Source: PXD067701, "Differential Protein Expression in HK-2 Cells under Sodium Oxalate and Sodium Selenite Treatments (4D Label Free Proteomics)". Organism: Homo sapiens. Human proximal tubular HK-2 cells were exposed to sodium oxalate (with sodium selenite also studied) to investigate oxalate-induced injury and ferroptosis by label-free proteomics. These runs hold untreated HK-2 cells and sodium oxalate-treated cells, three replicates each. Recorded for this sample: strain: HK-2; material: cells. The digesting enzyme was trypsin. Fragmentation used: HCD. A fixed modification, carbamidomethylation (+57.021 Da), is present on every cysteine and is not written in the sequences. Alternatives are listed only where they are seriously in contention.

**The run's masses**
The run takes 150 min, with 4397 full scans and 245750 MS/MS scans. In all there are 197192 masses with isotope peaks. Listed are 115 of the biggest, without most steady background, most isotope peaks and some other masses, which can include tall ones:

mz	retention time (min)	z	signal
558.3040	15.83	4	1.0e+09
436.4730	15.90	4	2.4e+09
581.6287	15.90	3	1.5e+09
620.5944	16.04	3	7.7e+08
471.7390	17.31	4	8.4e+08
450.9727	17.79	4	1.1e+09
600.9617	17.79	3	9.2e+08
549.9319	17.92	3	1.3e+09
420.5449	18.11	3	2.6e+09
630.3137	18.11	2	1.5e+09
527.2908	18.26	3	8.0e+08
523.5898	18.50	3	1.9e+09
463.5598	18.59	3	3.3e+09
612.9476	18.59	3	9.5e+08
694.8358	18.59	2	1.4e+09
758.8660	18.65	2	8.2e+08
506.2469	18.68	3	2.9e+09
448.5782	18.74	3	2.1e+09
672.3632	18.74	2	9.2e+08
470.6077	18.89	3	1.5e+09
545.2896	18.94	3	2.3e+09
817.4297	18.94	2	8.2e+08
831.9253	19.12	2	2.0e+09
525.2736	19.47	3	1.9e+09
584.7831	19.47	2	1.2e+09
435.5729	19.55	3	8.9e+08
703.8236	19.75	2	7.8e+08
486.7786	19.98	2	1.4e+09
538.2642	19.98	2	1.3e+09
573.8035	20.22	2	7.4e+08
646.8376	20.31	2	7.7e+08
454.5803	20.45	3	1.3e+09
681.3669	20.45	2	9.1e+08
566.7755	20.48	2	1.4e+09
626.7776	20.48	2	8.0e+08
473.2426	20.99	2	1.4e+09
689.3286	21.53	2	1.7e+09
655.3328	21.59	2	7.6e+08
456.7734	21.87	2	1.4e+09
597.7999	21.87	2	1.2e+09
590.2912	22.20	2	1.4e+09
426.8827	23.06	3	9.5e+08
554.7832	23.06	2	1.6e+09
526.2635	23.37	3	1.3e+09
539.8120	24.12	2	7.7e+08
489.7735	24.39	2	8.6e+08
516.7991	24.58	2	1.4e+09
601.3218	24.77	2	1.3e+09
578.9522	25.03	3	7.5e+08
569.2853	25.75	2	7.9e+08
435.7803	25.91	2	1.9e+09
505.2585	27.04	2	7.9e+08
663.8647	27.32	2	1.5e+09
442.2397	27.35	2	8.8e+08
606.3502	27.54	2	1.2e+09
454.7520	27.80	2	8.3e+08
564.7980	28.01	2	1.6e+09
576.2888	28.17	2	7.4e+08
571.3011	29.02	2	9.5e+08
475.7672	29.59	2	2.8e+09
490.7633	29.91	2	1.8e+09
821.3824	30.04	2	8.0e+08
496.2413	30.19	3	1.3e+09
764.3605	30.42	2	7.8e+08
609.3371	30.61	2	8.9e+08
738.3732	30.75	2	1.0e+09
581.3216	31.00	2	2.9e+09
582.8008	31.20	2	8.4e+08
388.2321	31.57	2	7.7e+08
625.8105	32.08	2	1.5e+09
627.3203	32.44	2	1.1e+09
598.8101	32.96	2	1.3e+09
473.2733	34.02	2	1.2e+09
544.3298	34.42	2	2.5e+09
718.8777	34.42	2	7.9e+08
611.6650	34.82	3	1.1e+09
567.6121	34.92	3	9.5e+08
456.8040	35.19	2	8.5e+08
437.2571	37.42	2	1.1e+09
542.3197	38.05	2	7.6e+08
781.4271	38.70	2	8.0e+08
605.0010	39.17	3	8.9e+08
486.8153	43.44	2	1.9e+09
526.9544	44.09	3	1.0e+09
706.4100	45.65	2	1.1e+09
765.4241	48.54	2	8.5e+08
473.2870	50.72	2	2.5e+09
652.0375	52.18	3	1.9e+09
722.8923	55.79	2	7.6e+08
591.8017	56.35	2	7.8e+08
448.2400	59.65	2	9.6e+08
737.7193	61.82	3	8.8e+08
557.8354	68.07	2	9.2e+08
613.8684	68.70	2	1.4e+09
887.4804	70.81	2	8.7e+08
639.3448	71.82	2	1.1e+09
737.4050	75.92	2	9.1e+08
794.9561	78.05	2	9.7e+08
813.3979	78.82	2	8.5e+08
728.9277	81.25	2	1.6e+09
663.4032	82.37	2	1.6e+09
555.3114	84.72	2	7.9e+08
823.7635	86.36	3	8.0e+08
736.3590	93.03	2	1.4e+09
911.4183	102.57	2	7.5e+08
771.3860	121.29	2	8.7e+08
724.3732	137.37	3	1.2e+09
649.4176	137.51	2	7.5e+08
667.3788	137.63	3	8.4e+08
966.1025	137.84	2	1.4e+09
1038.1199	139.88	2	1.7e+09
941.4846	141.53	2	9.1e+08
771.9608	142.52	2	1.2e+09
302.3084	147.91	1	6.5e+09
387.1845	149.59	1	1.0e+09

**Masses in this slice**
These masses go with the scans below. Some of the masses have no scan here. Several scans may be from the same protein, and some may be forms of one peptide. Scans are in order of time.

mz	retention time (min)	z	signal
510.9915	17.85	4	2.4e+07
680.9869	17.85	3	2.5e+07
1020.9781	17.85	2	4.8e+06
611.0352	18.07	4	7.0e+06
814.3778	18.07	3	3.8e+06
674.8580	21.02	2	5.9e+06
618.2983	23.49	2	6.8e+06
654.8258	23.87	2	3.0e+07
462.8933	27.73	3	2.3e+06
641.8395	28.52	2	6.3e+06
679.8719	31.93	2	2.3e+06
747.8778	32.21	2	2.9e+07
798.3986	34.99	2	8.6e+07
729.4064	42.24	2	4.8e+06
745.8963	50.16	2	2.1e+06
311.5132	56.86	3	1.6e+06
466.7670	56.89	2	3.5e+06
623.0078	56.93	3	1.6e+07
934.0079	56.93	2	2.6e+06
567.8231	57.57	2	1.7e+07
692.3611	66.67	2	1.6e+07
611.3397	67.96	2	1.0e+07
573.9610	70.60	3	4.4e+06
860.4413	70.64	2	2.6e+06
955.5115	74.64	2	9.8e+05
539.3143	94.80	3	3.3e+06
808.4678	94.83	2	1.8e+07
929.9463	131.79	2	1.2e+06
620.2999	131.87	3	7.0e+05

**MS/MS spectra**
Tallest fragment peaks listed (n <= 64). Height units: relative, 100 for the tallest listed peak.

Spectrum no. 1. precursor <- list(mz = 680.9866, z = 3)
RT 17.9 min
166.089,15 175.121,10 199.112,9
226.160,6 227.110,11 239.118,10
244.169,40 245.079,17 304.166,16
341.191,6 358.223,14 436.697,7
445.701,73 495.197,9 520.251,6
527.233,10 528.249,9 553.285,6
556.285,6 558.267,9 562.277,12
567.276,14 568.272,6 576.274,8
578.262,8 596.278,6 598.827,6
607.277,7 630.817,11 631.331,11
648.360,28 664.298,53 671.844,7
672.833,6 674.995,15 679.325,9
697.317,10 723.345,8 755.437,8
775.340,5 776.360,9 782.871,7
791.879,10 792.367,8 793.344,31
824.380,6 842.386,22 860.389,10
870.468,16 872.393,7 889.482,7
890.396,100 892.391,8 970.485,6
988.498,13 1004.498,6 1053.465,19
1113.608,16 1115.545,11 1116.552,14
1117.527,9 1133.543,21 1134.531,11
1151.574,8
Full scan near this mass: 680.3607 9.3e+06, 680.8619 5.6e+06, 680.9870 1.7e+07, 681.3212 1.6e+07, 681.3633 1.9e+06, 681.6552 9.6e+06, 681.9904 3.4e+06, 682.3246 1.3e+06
Annotated peaks:
890.396: y8
445.701: y8++
664.298: y6
793.344: y7
842.386: y14++
1133.543: b9-H2O
1053.465: y9
245.079: b2
304.166: y2
567.276: b9-H2O++
988.498: b8
1134.531: b9-NH3
697.317: b6
527.233: y9++
239.118: int. TH
175.121: y1
860.389: b7
791.879: y13++
576.274: b9++
723.345: y12++
578.262: b5-H2O
872.393: y8-H2O
607.277: y5
436.697: y8-H2O++
782.871: y13-H2O++
970.485: b8-H2O
596.278: b5
556.285: int. TYKY
520.251: y4
775.340: y7-H2O
Sequences that fit: {"EDITHTYKYPEGSSEER": "99%"}
From: Protein-glutamine gamma-glutamyltransferase 2 (TGM2, P21980)

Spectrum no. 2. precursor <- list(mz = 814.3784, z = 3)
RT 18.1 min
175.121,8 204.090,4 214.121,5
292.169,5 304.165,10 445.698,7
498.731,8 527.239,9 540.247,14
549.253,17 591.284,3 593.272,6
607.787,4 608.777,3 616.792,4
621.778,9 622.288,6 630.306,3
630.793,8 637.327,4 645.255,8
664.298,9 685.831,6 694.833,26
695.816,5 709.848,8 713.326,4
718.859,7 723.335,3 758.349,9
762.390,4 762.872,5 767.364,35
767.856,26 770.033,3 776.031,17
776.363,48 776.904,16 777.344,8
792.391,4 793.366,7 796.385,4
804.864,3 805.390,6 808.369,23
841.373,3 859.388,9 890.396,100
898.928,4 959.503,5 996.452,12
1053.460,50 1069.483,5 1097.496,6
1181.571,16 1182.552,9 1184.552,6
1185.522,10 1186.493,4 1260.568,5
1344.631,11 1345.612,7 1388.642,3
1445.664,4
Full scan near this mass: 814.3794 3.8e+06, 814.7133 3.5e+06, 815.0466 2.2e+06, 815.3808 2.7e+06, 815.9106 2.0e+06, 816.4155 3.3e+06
Against scan 1, this peptide measures about 400.18 Da heavier. Shared peaks include scan 1's y1, y2, y6, y8, y8++, y9, y9++ and y12++. Shifted by that mass: scan 1's b2 to 645.255 (b5 here), b5 to 996.452 (b8 here), b6 to 1097.496 (b9 here), b7 to 1260.568 (b10 here), b8 to 1388.642 (b11 here).
Annotated peaks:
890.396: y8
1053.460: y9
776.363: b12++
767.364: b12-H2O++
767.856: b12-NH3++
694.833: b11++
808.369: p-H2O+++
549.253: b9++
776.031: y19+++
1181.571: y10
540.247: b9-H2O++
996.452: b8
1344.631: y11
304.165: y2
621.778: b10-H2O++
527.239: y9++
664.298: y6
859.388: b7
758.349: b6
498.731: b8++
630.793: b10++
175.121: y1
645.255: b5
445.698: y8++
685.831: b11-H2O++
1097.496: b9
1260.568: b10
1069.483: b18++
292.169: int. YK
1445.664: y12
898.928: y15++
1388.642: b11
591.284: y10++
841.373: b7-H2O
723.335: y12++
Sequences that fit: {"DEREDITHTYKYPEGSSEER": "99%"}
From: Protein-glutamine gamma-glutamyltransferase 2 (TGM2, P21980)

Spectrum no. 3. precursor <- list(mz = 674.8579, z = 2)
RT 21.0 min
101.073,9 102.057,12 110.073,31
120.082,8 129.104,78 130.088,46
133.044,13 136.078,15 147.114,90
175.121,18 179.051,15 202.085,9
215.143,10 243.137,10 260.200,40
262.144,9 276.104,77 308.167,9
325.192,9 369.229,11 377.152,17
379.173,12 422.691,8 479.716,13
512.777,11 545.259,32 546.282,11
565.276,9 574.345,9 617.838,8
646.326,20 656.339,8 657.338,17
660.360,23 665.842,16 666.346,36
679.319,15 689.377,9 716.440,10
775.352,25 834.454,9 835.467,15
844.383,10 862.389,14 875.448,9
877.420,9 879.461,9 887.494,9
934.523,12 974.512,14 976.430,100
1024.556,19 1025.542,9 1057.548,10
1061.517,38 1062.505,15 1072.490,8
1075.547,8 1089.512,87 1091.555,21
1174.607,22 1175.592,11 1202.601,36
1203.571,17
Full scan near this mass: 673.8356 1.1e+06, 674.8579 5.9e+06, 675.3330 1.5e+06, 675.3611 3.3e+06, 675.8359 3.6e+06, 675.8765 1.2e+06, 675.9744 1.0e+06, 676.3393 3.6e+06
Annotated peaks:
976.430: b8
147.114: y1
1089.512: b9
129.104: y1-H2O
130.088: y1-NH3
260.200: y2
1061.517: a9
1202.601: b10
666.346: p-NH3++
545.259: b4
775.352: b6
1174.607: y10-H2O
665.842: p-H2O++
862.389: b7
479.716: b8-H2O++
133.044: immonium C(cam)
379.173: b6-H2O++
102.057: immonium E
1175.592: y10-NH3
215.143: int. LT
844.383: b7-H2O
202.085: int. SN
1072.490: b9-NH3
422.691: b7-H2O++
Sequences that fit: {"RDCLTESNLIK": "99%"}
From: Protein-glutamine gamma-glutamyltransferase 2 (TGM2, P21980)

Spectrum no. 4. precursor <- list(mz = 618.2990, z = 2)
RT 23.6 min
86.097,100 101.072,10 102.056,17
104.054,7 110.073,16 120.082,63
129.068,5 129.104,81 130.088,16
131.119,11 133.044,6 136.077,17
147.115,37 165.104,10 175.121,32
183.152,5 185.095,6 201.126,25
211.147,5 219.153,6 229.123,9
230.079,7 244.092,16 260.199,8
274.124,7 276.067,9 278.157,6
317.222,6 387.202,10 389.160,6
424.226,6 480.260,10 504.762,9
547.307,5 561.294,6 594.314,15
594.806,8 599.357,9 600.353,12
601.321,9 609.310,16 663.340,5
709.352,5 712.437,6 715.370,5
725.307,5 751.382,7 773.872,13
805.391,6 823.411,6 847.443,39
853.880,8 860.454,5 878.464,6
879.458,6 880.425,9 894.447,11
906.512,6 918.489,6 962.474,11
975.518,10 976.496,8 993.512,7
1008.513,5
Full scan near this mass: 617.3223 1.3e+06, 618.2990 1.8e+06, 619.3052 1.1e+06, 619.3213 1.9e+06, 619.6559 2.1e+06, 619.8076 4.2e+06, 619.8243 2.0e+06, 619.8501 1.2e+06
Annotated peaks:
86.097: immonium L/I
847.443: y7
175.121: y1
136.077: immonium Y
962.474: y8
387.202: y3
274.124: b2
133.044: immonium C(cam)
389.160: b3
424.226: y7++
663.340: y5
Sequences that fit: {"ICDPSYIPDR": "98%"}
From: Rab GDP dissociation inhibitor alpha (GDI1, P31150)

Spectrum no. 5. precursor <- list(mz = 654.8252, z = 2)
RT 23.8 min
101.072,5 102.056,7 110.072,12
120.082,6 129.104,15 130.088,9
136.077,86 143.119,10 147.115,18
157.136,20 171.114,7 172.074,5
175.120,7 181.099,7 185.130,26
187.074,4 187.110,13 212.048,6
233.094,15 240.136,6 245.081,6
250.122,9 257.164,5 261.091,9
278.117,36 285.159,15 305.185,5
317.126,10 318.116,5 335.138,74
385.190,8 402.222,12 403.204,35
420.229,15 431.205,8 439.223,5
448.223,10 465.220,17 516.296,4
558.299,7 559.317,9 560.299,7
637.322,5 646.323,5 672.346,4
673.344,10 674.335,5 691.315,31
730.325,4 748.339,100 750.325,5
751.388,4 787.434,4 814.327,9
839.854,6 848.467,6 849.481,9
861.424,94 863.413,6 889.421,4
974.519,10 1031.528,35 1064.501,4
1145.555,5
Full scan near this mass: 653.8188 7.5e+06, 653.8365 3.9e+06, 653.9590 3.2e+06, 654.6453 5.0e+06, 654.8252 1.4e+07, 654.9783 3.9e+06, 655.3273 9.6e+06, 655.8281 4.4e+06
Annotated peaks:
748.339: y7
861.424: y8
136.077: immonium Y
335.138: b3
278.117: b2
1031.528: y10
691.315: y6
147.115: y1
465.220: y4
285.159: int. NGI
420.229: a4
129.104: y1-H2O
974.519: y9
448.223: b4
143.119: int. GI-CO
317.126: b3-H2O
261.091: b2-NH3
250.122: a2
130.088: y1-NH3
171.114: int. GI
102.056: immonium E
305.185: y3
318.116: b3-NH3
172.074: int. NG
730.325: y7-H2O
Sequences that fit: {"YNGILGPECGTK": "99%"}
From: Protein-glutamine gamma-glutamyltransferase 2 (TGM2, P21980)

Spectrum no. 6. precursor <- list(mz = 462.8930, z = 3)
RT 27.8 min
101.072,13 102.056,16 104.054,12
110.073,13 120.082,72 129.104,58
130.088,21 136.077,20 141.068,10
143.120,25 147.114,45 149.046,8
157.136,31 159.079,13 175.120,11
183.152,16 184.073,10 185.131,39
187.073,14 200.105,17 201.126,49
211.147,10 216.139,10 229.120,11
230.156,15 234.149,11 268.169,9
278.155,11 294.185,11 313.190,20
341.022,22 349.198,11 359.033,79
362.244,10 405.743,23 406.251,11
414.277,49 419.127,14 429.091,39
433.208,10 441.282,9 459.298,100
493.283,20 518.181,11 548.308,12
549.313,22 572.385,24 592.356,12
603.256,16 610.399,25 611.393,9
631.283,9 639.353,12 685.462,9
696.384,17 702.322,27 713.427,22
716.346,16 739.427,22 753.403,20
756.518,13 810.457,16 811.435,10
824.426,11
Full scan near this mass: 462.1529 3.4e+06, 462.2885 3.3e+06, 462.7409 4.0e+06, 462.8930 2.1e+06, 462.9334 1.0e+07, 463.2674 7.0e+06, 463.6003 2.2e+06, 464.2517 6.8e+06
Annotated peaks: no assignments
Sequences that fit: unassigned

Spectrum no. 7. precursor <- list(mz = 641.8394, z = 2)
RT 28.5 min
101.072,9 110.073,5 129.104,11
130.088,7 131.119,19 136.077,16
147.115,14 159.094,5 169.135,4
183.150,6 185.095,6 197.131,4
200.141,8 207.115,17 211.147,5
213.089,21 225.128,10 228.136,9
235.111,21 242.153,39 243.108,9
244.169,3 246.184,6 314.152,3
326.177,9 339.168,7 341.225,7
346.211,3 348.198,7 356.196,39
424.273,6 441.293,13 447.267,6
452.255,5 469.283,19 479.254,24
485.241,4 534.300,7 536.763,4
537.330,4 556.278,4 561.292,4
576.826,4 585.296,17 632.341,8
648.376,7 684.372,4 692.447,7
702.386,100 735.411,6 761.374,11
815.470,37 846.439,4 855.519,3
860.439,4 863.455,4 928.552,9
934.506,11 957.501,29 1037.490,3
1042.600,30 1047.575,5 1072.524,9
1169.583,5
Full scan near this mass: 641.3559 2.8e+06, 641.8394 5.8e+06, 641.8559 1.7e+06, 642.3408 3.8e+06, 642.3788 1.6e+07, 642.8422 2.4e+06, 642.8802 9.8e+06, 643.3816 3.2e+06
Annotated peaks:
957.501: y9
479.254: y9++
585.296: y11++
147.115: y1
129.104: y1-H2O
761.374: y7
1072.524: y10
326.177: b3
632.341: y6
130.088: y1-NH3
183.150: a2
246.184: y2
211.147: b2
1169.583: y11
561.292: y5
860.439: y8
536.763: y10++
1037.490: b10
Sequences that fit: {"IPDPVEAGEEVK": "99%"}
From: Protein-glutamine gamma-glutamyltransferase 2 (TGM2, P21980)

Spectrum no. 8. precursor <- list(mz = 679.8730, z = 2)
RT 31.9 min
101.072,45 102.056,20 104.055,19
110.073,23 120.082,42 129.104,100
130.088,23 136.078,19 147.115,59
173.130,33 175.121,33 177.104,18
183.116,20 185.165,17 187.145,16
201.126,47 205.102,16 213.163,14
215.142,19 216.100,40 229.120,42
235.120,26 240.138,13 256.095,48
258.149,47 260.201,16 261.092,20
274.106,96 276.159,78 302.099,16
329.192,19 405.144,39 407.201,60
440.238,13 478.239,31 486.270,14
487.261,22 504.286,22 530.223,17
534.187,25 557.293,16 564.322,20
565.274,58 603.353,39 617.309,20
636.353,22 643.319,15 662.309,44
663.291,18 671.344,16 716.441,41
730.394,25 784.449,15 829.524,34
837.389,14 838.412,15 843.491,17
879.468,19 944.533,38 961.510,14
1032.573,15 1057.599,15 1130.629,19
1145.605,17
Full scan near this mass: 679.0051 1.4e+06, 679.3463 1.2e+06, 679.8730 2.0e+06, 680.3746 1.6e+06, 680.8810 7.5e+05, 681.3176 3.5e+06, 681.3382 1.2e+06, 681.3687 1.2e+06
Annotated peaks:
129.104: y1-H2O
147.115: y1
201.126: a2
101.072: immonium Q
229.120: b2
716.441: y6
603.353: y5
829.524: y7
130.088: y1-NH3
504.286: y4
487.261: y4-NH3
102.056: immonium E
1130.629: y10
557.293: y10-NH3++
486.270: y4-H2O
Sequences that fit: {"LDDGELLVQQTK": "99%"}
From: Vesicle-fusing ATPase (NSF, P46459)

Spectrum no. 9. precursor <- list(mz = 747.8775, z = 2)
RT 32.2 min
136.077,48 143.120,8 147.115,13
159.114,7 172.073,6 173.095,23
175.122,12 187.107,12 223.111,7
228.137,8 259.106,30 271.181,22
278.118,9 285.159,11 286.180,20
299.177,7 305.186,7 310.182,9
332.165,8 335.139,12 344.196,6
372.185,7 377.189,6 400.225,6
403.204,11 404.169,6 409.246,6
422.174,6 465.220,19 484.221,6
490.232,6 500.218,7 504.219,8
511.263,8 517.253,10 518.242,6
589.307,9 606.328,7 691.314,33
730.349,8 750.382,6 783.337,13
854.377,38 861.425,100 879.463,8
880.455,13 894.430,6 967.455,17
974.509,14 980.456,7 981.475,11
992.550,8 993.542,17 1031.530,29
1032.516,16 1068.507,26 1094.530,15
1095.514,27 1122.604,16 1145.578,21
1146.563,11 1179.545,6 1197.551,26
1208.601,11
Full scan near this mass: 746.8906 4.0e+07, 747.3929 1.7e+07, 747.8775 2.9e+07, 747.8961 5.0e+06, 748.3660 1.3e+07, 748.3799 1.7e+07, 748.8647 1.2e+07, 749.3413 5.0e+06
Compared with scan 5, the neutral mass is about 186.10 Da heavier. Recurring here: that scan's y1, y3, y4, y6, y8, y9 and y10.
Annotated peaks:
861.425: y8
136.077: immonium Y
691.314: y6
1031.530: y10
1145.578: y11
465.220: y4
974.509: y9
147.115: y1
187.107: b2
335.139: int. YNG
285.159: int. NGI
332.165: b3-H2O
504.219: b5-NH3
159.114: a2
305.186: y3
422.174: int. SYNG
Sequences that fit: {"VSYNGILGPECGTK": "99%"}
From: Protein-glutamine gamma-glutamyltransferase 2 (TGM2, P21980)

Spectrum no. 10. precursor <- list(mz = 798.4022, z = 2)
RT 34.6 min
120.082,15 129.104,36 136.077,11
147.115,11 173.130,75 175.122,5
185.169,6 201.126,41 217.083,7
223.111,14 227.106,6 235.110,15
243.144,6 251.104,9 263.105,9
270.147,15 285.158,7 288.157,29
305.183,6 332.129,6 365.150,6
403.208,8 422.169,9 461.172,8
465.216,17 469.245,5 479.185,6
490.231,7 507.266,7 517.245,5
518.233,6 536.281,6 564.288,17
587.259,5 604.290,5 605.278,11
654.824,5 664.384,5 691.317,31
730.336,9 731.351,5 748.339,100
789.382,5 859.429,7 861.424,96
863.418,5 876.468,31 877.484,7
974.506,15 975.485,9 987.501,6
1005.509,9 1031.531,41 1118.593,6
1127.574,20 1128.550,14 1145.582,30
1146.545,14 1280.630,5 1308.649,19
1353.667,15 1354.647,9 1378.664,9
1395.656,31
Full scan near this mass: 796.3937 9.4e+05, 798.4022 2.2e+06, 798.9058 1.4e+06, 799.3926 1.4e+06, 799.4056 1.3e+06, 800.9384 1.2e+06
Compared with scan 9, the neutral mass is about 101.05 Da heavier. The peaks in common include that scan's y1, y3, y4, y6, y8, y9, y10 and y11. Moved by the same mass: scan 9's b2 to 288.157 (b3 here).
Annotated peaks:
748.339: y7
861.424: y8
173.130: a2
1031.531: y10
201.126: b2
129.104: y1-H2O
691.317: y6
1395.656: y13
1145.582: y11
288.157: b3
1127.574: y11-H2O
1308.649: y12
465.216: y4
564.288: y11-H2O++
270.147: b3-H2O
974.506: y9
1128.550: y11-NH3
223.111: int. SY-CO
147.115: y1
136.077: immonium Y
251.104: int. SY
730.336: y7-H2O
422.169: int. SYNG
1378.664: y13-NH3
507.266: y10-H2O++
285.158: int. NGI
305.183: y3
365.150: int. SYN
227.106: int. PE
654.824: y12++
604.290: b6-H2O
789.382: p-H2O++
Sequences that fit: {"TVSYNGILGPECGTK": "99%"}
From: Protein-glutamine gamma-glutamyltransferase 2 (TGM2, P21980)

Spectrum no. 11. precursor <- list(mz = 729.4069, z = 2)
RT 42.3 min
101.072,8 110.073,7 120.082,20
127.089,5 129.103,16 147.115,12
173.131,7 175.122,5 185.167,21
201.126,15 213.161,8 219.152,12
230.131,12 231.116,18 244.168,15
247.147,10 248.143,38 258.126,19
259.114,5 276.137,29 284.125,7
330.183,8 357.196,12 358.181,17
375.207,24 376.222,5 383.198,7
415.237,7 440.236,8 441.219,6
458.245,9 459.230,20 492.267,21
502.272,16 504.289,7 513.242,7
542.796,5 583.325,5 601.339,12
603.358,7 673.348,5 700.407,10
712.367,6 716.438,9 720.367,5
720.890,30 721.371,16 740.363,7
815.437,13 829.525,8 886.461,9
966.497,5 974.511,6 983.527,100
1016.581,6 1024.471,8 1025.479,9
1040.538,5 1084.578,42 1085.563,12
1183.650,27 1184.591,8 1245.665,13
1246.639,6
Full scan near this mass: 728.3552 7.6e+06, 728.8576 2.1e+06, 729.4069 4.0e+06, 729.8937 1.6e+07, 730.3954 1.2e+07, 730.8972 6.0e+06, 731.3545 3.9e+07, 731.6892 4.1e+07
Against scan 8, the neutral mass is about 99.07 Da heavier. Shared peaks include that scan's y1, y4, y5, y6 and y7.
Annotated peaks:
720.890: p-NH3++
185.167: a2
129.103: y1-H2O
1245.665: y11
147.115: y1
716.438: y6
829.525: y7
213.161: b2
101.072: immonium Q
603.358: y5
504.289: y4
376.222: y3
Sequences that fit: {"VLDDGELLVQQTK": "90%"}
From: Vesicle-fusing ATPase (NSF, P46459)
Probable second peptide in the scan: QFVTPADVVSGNPK/2 at m/z 729.89, with y2 244.168, b2 276.137, b3 375.207, y4 415.237, y5 502.272, y6 601.339, y7 700.407, y8 815.437, y10 983.527, y11 1084.578, y12 1183.650

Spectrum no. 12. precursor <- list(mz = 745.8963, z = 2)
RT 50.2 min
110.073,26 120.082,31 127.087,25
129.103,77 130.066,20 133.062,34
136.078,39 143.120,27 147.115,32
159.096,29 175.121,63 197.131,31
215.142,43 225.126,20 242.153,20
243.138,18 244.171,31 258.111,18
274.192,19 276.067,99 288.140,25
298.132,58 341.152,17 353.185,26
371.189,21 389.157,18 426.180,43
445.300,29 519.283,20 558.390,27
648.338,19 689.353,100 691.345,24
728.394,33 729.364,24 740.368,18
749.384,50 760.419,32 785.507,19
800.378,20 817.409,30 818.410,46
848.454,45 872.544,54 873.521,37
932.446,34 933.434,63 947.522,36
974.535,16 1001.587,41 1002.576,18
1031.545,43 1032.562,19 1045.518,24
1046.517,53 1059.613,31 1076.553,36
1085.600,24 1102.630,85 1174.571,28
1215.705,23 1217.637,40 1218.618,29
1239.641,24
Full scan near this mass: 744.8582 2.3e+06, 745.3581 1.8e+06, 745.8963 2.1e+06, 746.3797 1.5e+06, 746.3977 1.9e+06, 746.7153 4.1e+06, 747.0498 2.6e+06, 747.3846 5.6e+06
Annotated peaks:
276.067: b2
1102.630: y9
175.121: y1
872.544: y7
1001.587: y8
445.300: y3
1085.600: y9-NH3
1215.705: y10
274.192: y2
785.507: y6
389.157: b3
Sequences that fit: {"DCLTESNLIK(carb)VR": "90%"}
From: Protein-glutamine gamma-glutamyltransferase 2 (TGM2, P21980)

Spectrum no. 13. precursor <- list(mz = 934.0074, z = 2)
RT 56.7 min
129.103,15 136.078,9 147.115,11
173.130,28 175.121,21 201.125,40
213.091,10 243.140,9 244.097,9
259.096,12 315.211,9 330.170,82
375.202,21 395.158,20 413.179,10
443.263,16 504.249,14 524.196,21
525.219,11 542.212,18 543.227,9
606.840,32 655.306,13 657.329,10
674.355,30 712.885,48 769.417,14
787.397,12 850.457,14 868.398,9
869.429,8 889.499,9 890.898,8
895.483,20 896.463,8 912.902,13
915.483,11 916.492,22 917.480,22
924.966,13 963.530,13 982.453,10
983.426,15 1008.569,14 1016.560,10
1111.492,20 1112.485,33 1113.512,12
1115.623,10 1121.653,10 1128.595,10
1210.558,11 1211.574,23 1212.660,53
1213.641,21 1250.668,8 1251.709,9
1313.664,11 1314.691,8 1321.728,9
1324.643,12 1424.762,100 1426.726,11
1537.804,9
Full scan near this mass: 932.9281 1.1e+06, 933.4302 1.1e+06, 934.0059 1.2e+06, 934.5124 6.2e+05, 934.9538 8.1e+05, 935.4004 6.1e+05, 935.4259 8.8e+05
Annotated peaks:
1424.762: y13
330.170: b3
1212.660: y11
712.885: y13++
201.125: b2
606.840: y11++
173.130: a2
175.121: y1
769.417: y14++
1016.560: y9
1115.623: y10
1537.804: y14
Sequences that fit: {"TVEIPDPVEAGEEVKVR": "90%"}
From: Protein-glutamine gamma-glutamyltransferase 2 (TGM2, P21980)

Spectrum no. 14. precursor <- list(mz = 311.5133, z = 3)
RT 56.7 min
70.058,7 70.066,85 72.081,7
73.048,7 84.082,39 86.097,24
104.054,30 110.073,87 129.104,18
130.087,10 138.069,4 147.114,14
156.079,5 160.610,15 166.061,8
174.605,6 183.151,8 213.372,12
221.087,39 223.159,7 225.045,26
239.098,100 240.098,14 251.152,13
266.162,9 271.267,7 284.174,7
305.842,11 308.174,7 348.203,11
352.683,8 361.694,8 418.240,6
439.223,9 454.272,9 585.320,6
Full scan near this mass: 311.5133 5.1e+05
Annotated peaks:
110.073: immonium H
70.066: immonium P
84.082: immonium K-NH3
104.054: immonium M
86.097: immonium L/I
129.104: y1-H2O
147.114: y1
251.152: int. LH
348.203: b3
130.087: y1-NH3
454.272: y4
266.162: y2-H2O
361.694: y6++
183.151: a2
308.174: int. GLH
284.174: y2
223.159: int. LH-CO
585.320: y5
418.240: y7++
174.605: b3++
Sequences that fit: {"PLHMGLHK": "90%"}
From: Protein-glutamine gamma-glutamyltransferase 2 (TGM2, P21980)

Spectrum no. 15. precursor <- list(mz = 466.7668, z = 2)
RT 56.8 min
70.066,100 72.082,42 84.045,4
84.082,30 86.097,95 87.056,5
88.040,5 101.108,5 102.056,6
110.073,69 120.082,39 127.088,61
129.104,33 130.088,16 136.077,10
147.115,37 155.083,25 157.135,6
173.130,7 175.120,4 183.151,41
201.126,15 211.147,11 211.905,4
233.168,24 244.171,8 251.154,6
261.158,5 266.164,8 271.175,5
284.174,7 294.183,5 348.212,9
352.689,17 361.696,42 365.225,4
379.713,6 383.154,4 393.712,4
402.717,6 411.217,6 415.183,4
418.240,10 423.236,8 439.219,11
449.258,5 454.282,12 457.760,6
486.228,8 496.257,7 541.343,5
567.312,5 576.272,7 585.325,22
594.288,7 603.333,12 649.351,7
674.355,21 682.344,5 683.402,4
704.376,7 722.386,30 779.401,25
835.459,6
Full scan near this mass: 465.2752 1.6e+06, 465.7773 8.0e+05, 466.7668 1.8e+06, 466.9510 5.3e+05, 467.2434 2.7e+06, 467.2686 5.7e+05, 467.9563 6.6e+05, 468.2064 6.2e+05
The same neutral mass as scan 14, in a different charge state and at about the same time. Recurring here: that scan's b3, y1, y2, y4, y5, y6++ and y7++.
Annotated peaks:
70.066: immonium P
86.097: immonium L/I
110.073: immonium H
361.696: y6++
183.151: a2
147.115: y1
129.104: y1-H2O
84.082: immonium K-NH3
722.386: y6
585.325: y5
130.088: y1-NH3
454.282: y4
211.147: b2
439.219: int. LHMG
418.240: y7++
348.212: b3
266.164: y2-H2O
649.351: b6
284.174: y2
251.154: int. LH
835.459: y7
457.760: p-H2O++
101.108: immonium K
393.712: b7++
Sequences that fit: {"PLHMGLHK": "99%"}
From: Protein-glutamine gamma-glutamyltransferase 2 (TGM2, P21980)

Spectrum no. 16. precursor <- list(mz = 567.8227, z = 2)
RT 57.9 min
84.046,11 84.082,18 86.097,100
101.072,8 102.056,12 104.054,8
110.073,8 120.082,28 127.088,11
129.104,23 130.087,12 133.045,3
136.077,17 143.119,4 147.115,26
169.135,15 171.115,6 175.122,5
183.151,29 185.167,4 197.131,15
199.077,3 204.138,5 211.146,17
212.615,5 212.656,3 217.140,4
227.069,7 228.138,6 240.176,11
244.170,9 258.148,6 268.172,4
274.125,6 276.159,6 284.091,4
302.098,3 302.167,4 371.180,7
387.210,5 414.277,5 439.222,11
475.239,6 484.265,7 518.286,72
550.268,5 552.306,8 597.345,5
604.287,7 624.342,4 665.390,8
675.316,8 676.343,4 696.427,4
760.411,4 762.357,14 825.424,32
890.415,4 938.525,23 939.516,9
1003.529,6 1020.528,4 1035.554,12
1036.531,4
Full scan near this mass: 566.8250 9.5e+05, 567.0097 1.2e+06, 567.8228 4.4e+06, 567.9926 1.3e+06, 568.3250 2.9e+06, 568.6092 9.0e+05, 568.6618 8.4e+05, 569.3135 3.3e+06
Annotated peaks:
86.097: immonium L/I
518.286: y8++
825.424: y6
183.151: int. PL-CO
147.115: y1
129.104: y1-H2O
938.525: y7
84.082: immonium K-NH3
211.146: int. PL
136.077: immonium Y
197.131: b2
169.135: a2
130.087: y1-NH3
102.056: immonium E
1035.554: y8
439.222: y3
84.046: immonium E-H2O
665.390: y5
552.306: y4
371.180: int. PLC
484.265: int. PLCI
274.125: int. LC
258.148: y2-H2O
276.159: y2
387.210: int. LCI
597.345: int. PLCIL
760.411: int. PLCILY
696.427: b6
133.045: immonium C(cam)
Sequences that fit: {"VPLCILYEK": "99%"}
From: Protein-glutamine gamma-glutamyltransferase 2 (TGM2, P21980)

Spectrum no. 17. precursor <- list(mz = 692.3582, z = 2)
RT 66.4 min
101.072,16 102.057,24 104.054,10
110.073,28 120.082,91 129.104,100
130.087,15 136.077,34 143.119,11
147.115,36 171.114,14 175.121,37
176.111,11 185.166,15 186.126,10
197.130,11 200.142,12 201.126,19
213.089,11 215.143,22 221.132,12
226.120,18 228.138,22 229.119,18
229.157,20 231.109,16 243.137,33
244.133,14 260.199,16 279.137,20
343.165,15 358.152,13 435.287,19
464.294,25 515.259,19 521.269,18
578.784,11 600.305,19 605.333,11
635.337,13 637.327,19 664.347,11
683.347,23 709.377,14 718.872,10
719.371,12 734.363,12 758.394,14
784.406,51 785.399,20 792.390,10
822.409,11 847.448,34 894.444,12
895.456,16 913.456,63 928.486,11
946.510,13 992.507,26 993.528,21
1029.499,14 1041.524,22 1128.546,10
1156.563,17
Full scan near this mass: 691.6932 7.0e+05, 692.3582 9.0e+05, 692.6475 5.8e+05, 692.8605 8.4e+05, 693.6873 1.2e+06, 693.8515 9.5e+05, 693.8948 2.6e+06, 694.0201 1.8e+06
Annotated peaks:
120.082: immonium F
913.456: y7
784.406: y6
175.121: y1
102.057: immonium E
683.347: p-H2O++
228.138: b3
1041.524: y8
637.327: y5
600.305: b6
521.269: y8++
1156.563: y9
895.456: y7-H2O
343.165: b4
635.337: y10++
200.142: a3
578.784: y9++
Sequences that fit: {"GGLDKEFSDIFR": "99%"}
From: Vesicle-fusing ATPase (NSF, P46459)

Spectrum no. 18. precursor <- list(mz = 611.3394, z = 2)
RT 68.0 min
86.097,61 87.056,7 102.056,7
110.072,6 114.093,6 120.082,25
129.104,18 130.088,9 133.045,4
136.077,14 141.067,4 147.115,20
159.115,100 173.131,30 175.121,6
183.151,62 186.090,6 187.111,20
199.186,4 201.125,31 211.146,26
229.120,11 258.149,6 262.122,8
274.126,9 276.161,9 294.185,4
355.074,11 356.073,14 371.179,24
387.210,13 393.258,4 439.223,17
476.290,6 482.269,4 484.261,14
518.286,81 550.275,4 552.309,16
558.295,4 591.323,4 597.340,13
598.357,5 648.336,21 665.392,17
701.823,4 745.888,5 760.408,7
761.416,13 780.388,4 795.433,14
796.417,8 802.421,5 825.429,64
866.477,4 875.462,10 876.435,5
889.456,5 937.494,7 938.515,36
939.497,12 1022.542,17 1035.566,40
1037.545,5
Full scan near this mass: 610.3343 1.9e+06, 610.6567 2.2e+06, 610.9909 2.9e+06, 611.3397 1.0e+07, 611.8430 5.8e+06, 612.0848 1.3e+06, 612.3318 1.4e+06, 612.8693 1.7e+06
Against scan 16, this peptide measures about 87.03 Da heavier. Recurring here: that scan's y2, y3, y4, y5, y6, y7, y8 and y8++.
Annotated peaks:
159.115: a2
518.286: y8++
825.429: y6
183.151: int. PL-CO
86.097: immonium L/I
1035.566: y8
938.515: y7
211.146: int. PL
371.179: int. PLC
187.111: b2
147.115: y1
129.104: y1-H2O
665.392: y5
439.223: y3
552.309: y4
136.077: immonium Y
387.210: int. LCI
274.126: int. LC
276.161: y2
130.088: y1-NH3
102.056: immonium E
258.149: y2-H2O
550.275: int. CILY
133.045: immonium C(cam)
Sequences that fit: {"SVPLCILYEK": "99%"}
From: Protein-glutamine gamma-glutamyltransferase 2 (TGM2, P21980)

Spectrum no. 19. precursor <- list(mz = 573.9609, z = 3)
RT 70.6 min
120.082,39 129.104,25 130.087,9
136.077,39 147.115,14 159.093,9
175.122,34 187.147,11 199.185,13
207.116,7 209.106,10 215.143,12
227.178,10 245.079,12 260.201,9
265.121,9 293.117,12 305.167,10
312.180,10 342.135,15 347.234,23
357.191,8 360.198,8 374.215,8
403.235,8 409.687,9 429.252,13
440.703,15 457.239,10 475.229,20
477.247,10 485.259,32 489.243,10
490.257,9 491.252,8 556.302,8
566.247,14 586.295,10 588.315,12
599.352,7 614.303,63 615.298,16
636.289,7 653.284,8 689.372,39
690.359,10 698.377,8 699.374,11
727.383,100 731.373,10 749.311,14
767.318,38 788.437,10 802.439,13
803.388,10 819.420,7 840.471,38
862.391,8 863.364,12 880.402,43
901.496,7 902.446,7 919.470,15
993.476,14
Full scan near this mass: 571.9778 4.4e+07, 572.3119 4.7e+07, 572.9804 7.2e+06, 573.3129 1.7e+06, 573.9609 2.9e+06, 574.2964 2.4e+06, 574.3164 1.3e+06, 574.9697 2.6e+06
Annotated peaks:
727.383: y5
614.303: y4
880.402: b8
136.077: immonium Y
120.082: immonium F
767.318: b7
840.471: y6
175.122: y1
485.259: y3
440.703: b8++
749.311: b7-H2O
993.476: b9
566.247: b5
199.185: int. LL-CO
293.117: int. EY
863.364: b8-NH3
227.178: int. LL
305.167: y2-NH3
690.359: y11-NH3++
209.106: b2
265.121: int. EY-CO
862.391: b8-H2O
Sequences that fit: {"AHDQNSNLLIEYFR": "99%"}
From: Protein-glutamine gamma-glutamyltransferase 2 (TGM2, P21980)

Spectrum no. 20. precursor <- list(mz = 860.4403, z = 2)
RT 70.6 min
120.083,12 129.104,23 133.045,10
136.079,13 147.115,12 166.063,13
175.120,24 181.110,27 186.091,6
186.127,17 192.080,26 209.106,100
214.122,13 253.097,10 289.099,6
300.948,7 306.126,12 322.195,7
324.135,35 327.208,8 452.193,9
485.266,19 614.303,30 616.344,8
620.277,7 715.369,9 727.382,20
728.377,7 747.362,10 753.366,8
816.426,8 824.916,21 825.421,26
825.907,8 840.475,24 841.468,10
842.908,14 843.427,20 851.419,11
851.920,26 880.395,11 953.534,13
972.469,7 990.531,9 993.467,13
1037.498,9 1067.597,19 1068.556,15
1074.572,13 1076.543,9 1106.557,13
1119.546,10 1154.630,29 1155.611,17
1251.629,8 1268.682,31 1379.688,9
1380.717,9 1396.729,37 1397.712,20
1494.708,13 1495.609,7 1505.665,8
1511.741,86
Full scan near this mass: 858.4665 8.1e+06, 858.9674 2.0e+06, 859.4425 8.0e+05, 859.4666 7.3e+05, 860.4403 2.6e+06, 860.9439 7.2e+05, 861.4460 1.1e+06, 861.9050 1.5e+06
Same neutral mass as scan 19, at another charge and at about the same time. The peaks in common include scan 19's b2, b8, b9, y1, y4, y5 and y6.
Annotated peaks:
209.106: b2
1511.741: y12
1396.729: y11
324.135: b3
1268.682: y10
614.303: y4
1154.630: y9
181.110: a2
851.920: p-NH3++
825.421: y13++ 13C
840.475: y6
175.120: y1
824.916: y13++
727.382: y5
1067.597: y8
1494.708: y12-NH3
953.534: y7
136.079: immonium Y
1106.557: b10
993.467: b9
306.126: b3-H2O
120.083: immonium F
880.395: b8
851.419: p-H2O++
253.097: int. HD
747.362: y12-H2O++
1379.688: y11-NH3
452.193: b4
1251.629: y10-NH3
322.195: y2
Sequences that fit: {"AHDQNSNLLIEYFR": "99%"}
From: Protein-glutamine gamma-glutamyltransferase 2 (TGM2, P21980)

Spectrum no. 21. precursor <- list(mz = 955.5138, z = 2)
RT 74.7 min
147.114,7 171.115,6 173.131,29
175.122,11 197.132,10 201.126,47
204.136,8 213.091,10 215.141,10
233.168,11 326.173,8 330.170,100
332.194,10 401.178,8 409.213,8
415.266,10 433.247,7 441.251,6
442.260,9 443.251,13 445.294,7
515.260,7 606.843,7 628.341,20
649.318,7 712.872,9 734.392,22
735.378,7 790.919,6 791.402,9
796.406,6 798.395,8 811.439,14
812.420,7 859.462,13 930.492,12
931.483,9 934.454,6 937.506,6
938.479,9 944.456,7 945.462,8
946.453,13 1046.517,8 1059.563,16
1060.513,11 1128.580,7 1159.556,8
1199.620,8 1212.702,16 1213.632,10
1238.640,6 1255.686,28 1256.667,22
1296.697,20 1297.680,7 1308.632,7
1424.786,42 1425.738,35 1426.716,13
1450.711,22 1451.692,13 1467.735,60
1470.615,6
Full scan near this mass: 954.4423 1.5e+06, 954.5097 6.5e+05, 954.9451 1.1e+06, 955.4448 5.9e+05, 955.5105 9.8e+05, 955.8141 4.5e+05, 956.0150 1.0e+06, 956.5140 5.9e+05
Compared with scan 13, this peptide measures about 43.01 Da heavier. Recurring here: that scan's b2, b3 and y1. Moved by the same mass, divided by the ion's charge: scan 13's y9 to 1059.563, y11 to 1255.686, y11++ to 628.341, y13++ to 734.392, y14++ to 790.919.
Annotated peaks:
330.170: b3
1467.735: y13
201.126: b2
173.131: a2
1255.686: y11
734.392: y13++
1450.711: y13-NH3
628.341: y11++
1059.563: y9
443.251: b4
859.462: y7
930.492: y8
175.122: y1
197.132: int. PV
213.091: int. PD
409.213: int. PDPV
326.173: int. IPD
445.294: y3
790.919: y14++
1238.640: y11-NH3
Sequences that fit: {"TVEIPDPVEAGEEVK(carb)VR": "85%"}
From: Protein-glutamine gamma-glutamyltransferase 2 (TGM2, P21980)

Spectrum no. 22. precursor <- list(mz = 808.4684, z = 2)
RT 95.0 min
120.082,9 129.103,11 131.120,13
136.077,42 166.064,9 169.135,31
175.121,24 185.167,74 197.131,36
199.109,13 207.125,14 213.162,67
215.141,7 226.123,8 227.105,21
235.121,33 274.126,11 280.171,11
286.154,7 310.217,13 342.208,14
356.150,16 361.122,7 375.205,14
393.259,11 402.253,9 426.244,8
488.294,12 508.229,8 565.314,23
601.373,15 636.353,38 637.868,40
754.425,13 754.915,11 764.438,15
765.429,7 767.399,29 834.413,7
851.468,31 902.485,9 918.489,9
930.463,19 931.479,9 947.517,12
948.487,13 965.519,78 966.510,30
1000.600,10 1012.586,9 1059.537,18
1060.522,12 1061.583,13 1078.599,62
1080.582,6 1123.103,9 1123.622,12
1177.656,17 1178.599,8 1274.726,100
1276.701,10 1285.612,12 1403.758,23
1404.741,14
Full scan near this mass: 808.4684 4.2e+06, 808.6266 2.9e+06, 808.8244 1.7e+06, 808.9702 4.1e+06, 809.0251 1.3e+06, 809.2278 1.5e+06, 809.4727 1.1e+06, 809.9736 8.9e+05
Annotated peaks:
1274.726: y11
965.519: y8
185.167: a2
213.162: b2
1078.599: y9
136.077: immonium Y
637.868: y11++
197.131: int. PV
851.468: y7
169.135: int. PV-CO
175.121: y1
1403.758: y12
227.105: int. EP
1177.656: y10
764.438: y6
601.373: y5
342.208: b3
375.205: y3
948.487: y8-NH3
199.109: int. EP-CO
310.217: int. PVI
1061.583: y9-NH3
947.517: y8-H2O
488.294: y4
426.244: y7++
286.154: y2-H2O
Sequences that fit: {"LVEPVINSYLLAER": "99%"}
From: Protein-glutamine gamma-glutamyltransferase 2 (TGM2, P21980)

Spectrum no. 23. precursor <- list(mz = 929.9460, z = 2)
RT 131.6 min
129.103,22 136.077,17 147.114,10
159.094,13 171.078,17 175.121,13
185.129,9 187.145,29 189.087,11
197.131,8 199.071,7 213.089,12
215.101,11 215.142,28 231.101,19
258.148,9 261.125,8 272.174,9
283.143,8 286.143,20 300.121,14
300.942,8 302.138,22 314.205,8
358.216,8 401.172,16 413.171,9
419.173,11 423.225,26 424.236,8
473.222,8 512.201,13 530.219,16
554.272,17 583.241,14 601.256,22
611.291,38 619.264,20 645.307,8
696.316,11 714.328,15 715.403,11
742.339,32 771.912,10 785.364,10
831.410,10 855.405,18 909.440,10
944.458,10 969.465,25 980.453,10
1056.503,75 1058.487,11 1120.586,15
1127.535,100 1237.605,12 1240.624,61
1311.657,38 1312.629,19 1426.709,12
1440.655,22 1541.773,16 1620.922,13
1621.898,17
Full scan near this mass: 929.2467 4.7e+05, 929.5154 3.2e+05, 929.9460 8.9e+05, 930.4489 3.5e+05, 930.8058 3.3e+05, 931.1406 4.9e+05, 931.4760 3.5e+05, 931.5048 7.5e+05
Annotated peaks:
1127.535: y10
1056.503: y9
1240.624: y11
1311.657: y12
611.291: y5
742.339: y6
423.225: y3
969.465: y8
601.256: b6-H2O
129.103: y1-H2O
302.138: int. TEA
619.264: b6
231.101: int. TE
855.405: y7
554.272: y4
171.078: b2-H2O
530.219: b5-H2O
401.172: b4-H2O
1541.773: y14
714.328: b7-H2O
300.121: b3-H2O
213.089: int. TE-H2O
189.087: b2
419.173: b4
785.364: b8-H2O
147.114: y1
258.148: y2-H2O
185.129: int. AL
Sequences that fit: {"STETEALASNLMGMFEK": "99%"}
From: Rab GDP dissociation inhibitor alpha (GDI1, P31150)

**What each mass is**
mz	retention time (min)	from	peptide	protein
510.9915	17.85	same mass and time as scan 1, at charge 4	EDITHTYKYPEGSSEER	TGM2
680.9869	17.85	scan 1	EDITHTYKYPEGSSEER	TGM2
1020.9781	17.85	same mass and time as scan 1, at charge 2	EDITHTYKYPEGSSEER	TGM2
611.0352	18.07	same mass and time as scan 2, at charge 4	DEREDITHTYKYPEGSSEER	TGM2
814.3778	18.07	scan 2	DEREDITHTYKYPEGSSEER	TGM2
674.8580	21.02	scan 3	RDCLTESNLIK	TGM2
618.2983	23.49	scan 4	ICDPSYIPDR	GDI1
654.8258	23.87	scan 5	YNGILGPECGTK	TGM2
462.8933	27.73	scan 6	no label	-
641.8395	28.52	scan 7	IPDPVEAGEEVK	TGM2
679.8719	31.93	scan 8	LDDGELLVQQTK	NSF
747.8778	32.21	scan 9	VSYNGILGPECGTK	TGM2
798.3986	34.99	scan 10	TVSYNGILGPECGTK	TGM2
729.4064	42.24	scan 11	VLDDGELLVQQTK	NSF
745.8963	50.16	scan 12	DCLTESNLIK(carb)VR	TGM2
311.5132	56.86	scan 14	PLHMGLHK	TGM2
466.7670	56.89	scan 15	PLHMGLHK	TGM2
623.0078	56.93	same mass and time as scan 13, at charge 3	TVEIPDPVEAGEEVKVR	TGM2
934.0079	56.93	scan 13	TVEIPDPVEAGEEVKVR	TGM2
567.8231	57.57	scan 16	VPLCILYEK	TGM2
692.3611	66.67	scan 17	GGLDKEFSDIFR	NSF
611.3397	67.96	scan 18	SVPLCILYEK	TGM2
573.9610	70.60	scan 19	AHDQNSNLLIEYFR	TGM2
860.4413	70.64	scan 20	AHDQNSNLLIEYFR	TGM2
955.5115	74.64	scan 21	TVEIPDPVEAGEEVK(carb)VR	TGM2
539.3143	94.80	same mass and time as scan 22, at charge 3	LVEPVINSYLLAER	TGM2
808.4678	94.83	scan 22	LVEPVINSYLLAER	TGM2
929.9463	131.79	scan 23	STETEALASNLMGMFEK	GDI1
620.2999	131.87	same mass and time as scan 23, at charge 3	STETEALASNLMGMFEK	GDI1

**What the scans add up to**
- Scans 1, 2, 3, 5, 7, 9, 10, 12, 13, 14, 15, 16, 18, 19, 20, 21 and 22: 14 peptides of Protein-glutamine gamma-glutamyltransferase 2 (TGM2, P21980). These scans cover residues 304-317, 434-453, 513-527, 541-550, 552-564, 567-580, 635-651 and 656-663 of its 687 residues.
- Scans 4 and 23: 2 peptides of Rab GDP dissociation inhibitor alpha (GDI1, P31150). These scans cover residues 121-137 and 281-290 of its 447 residues.
- Scans 8, 11 and 17: 3 peptides of Vesicle-fusing ATPase (NSF, P46459). These scans cover residues 221-232 and 517-529 of its 744 residues.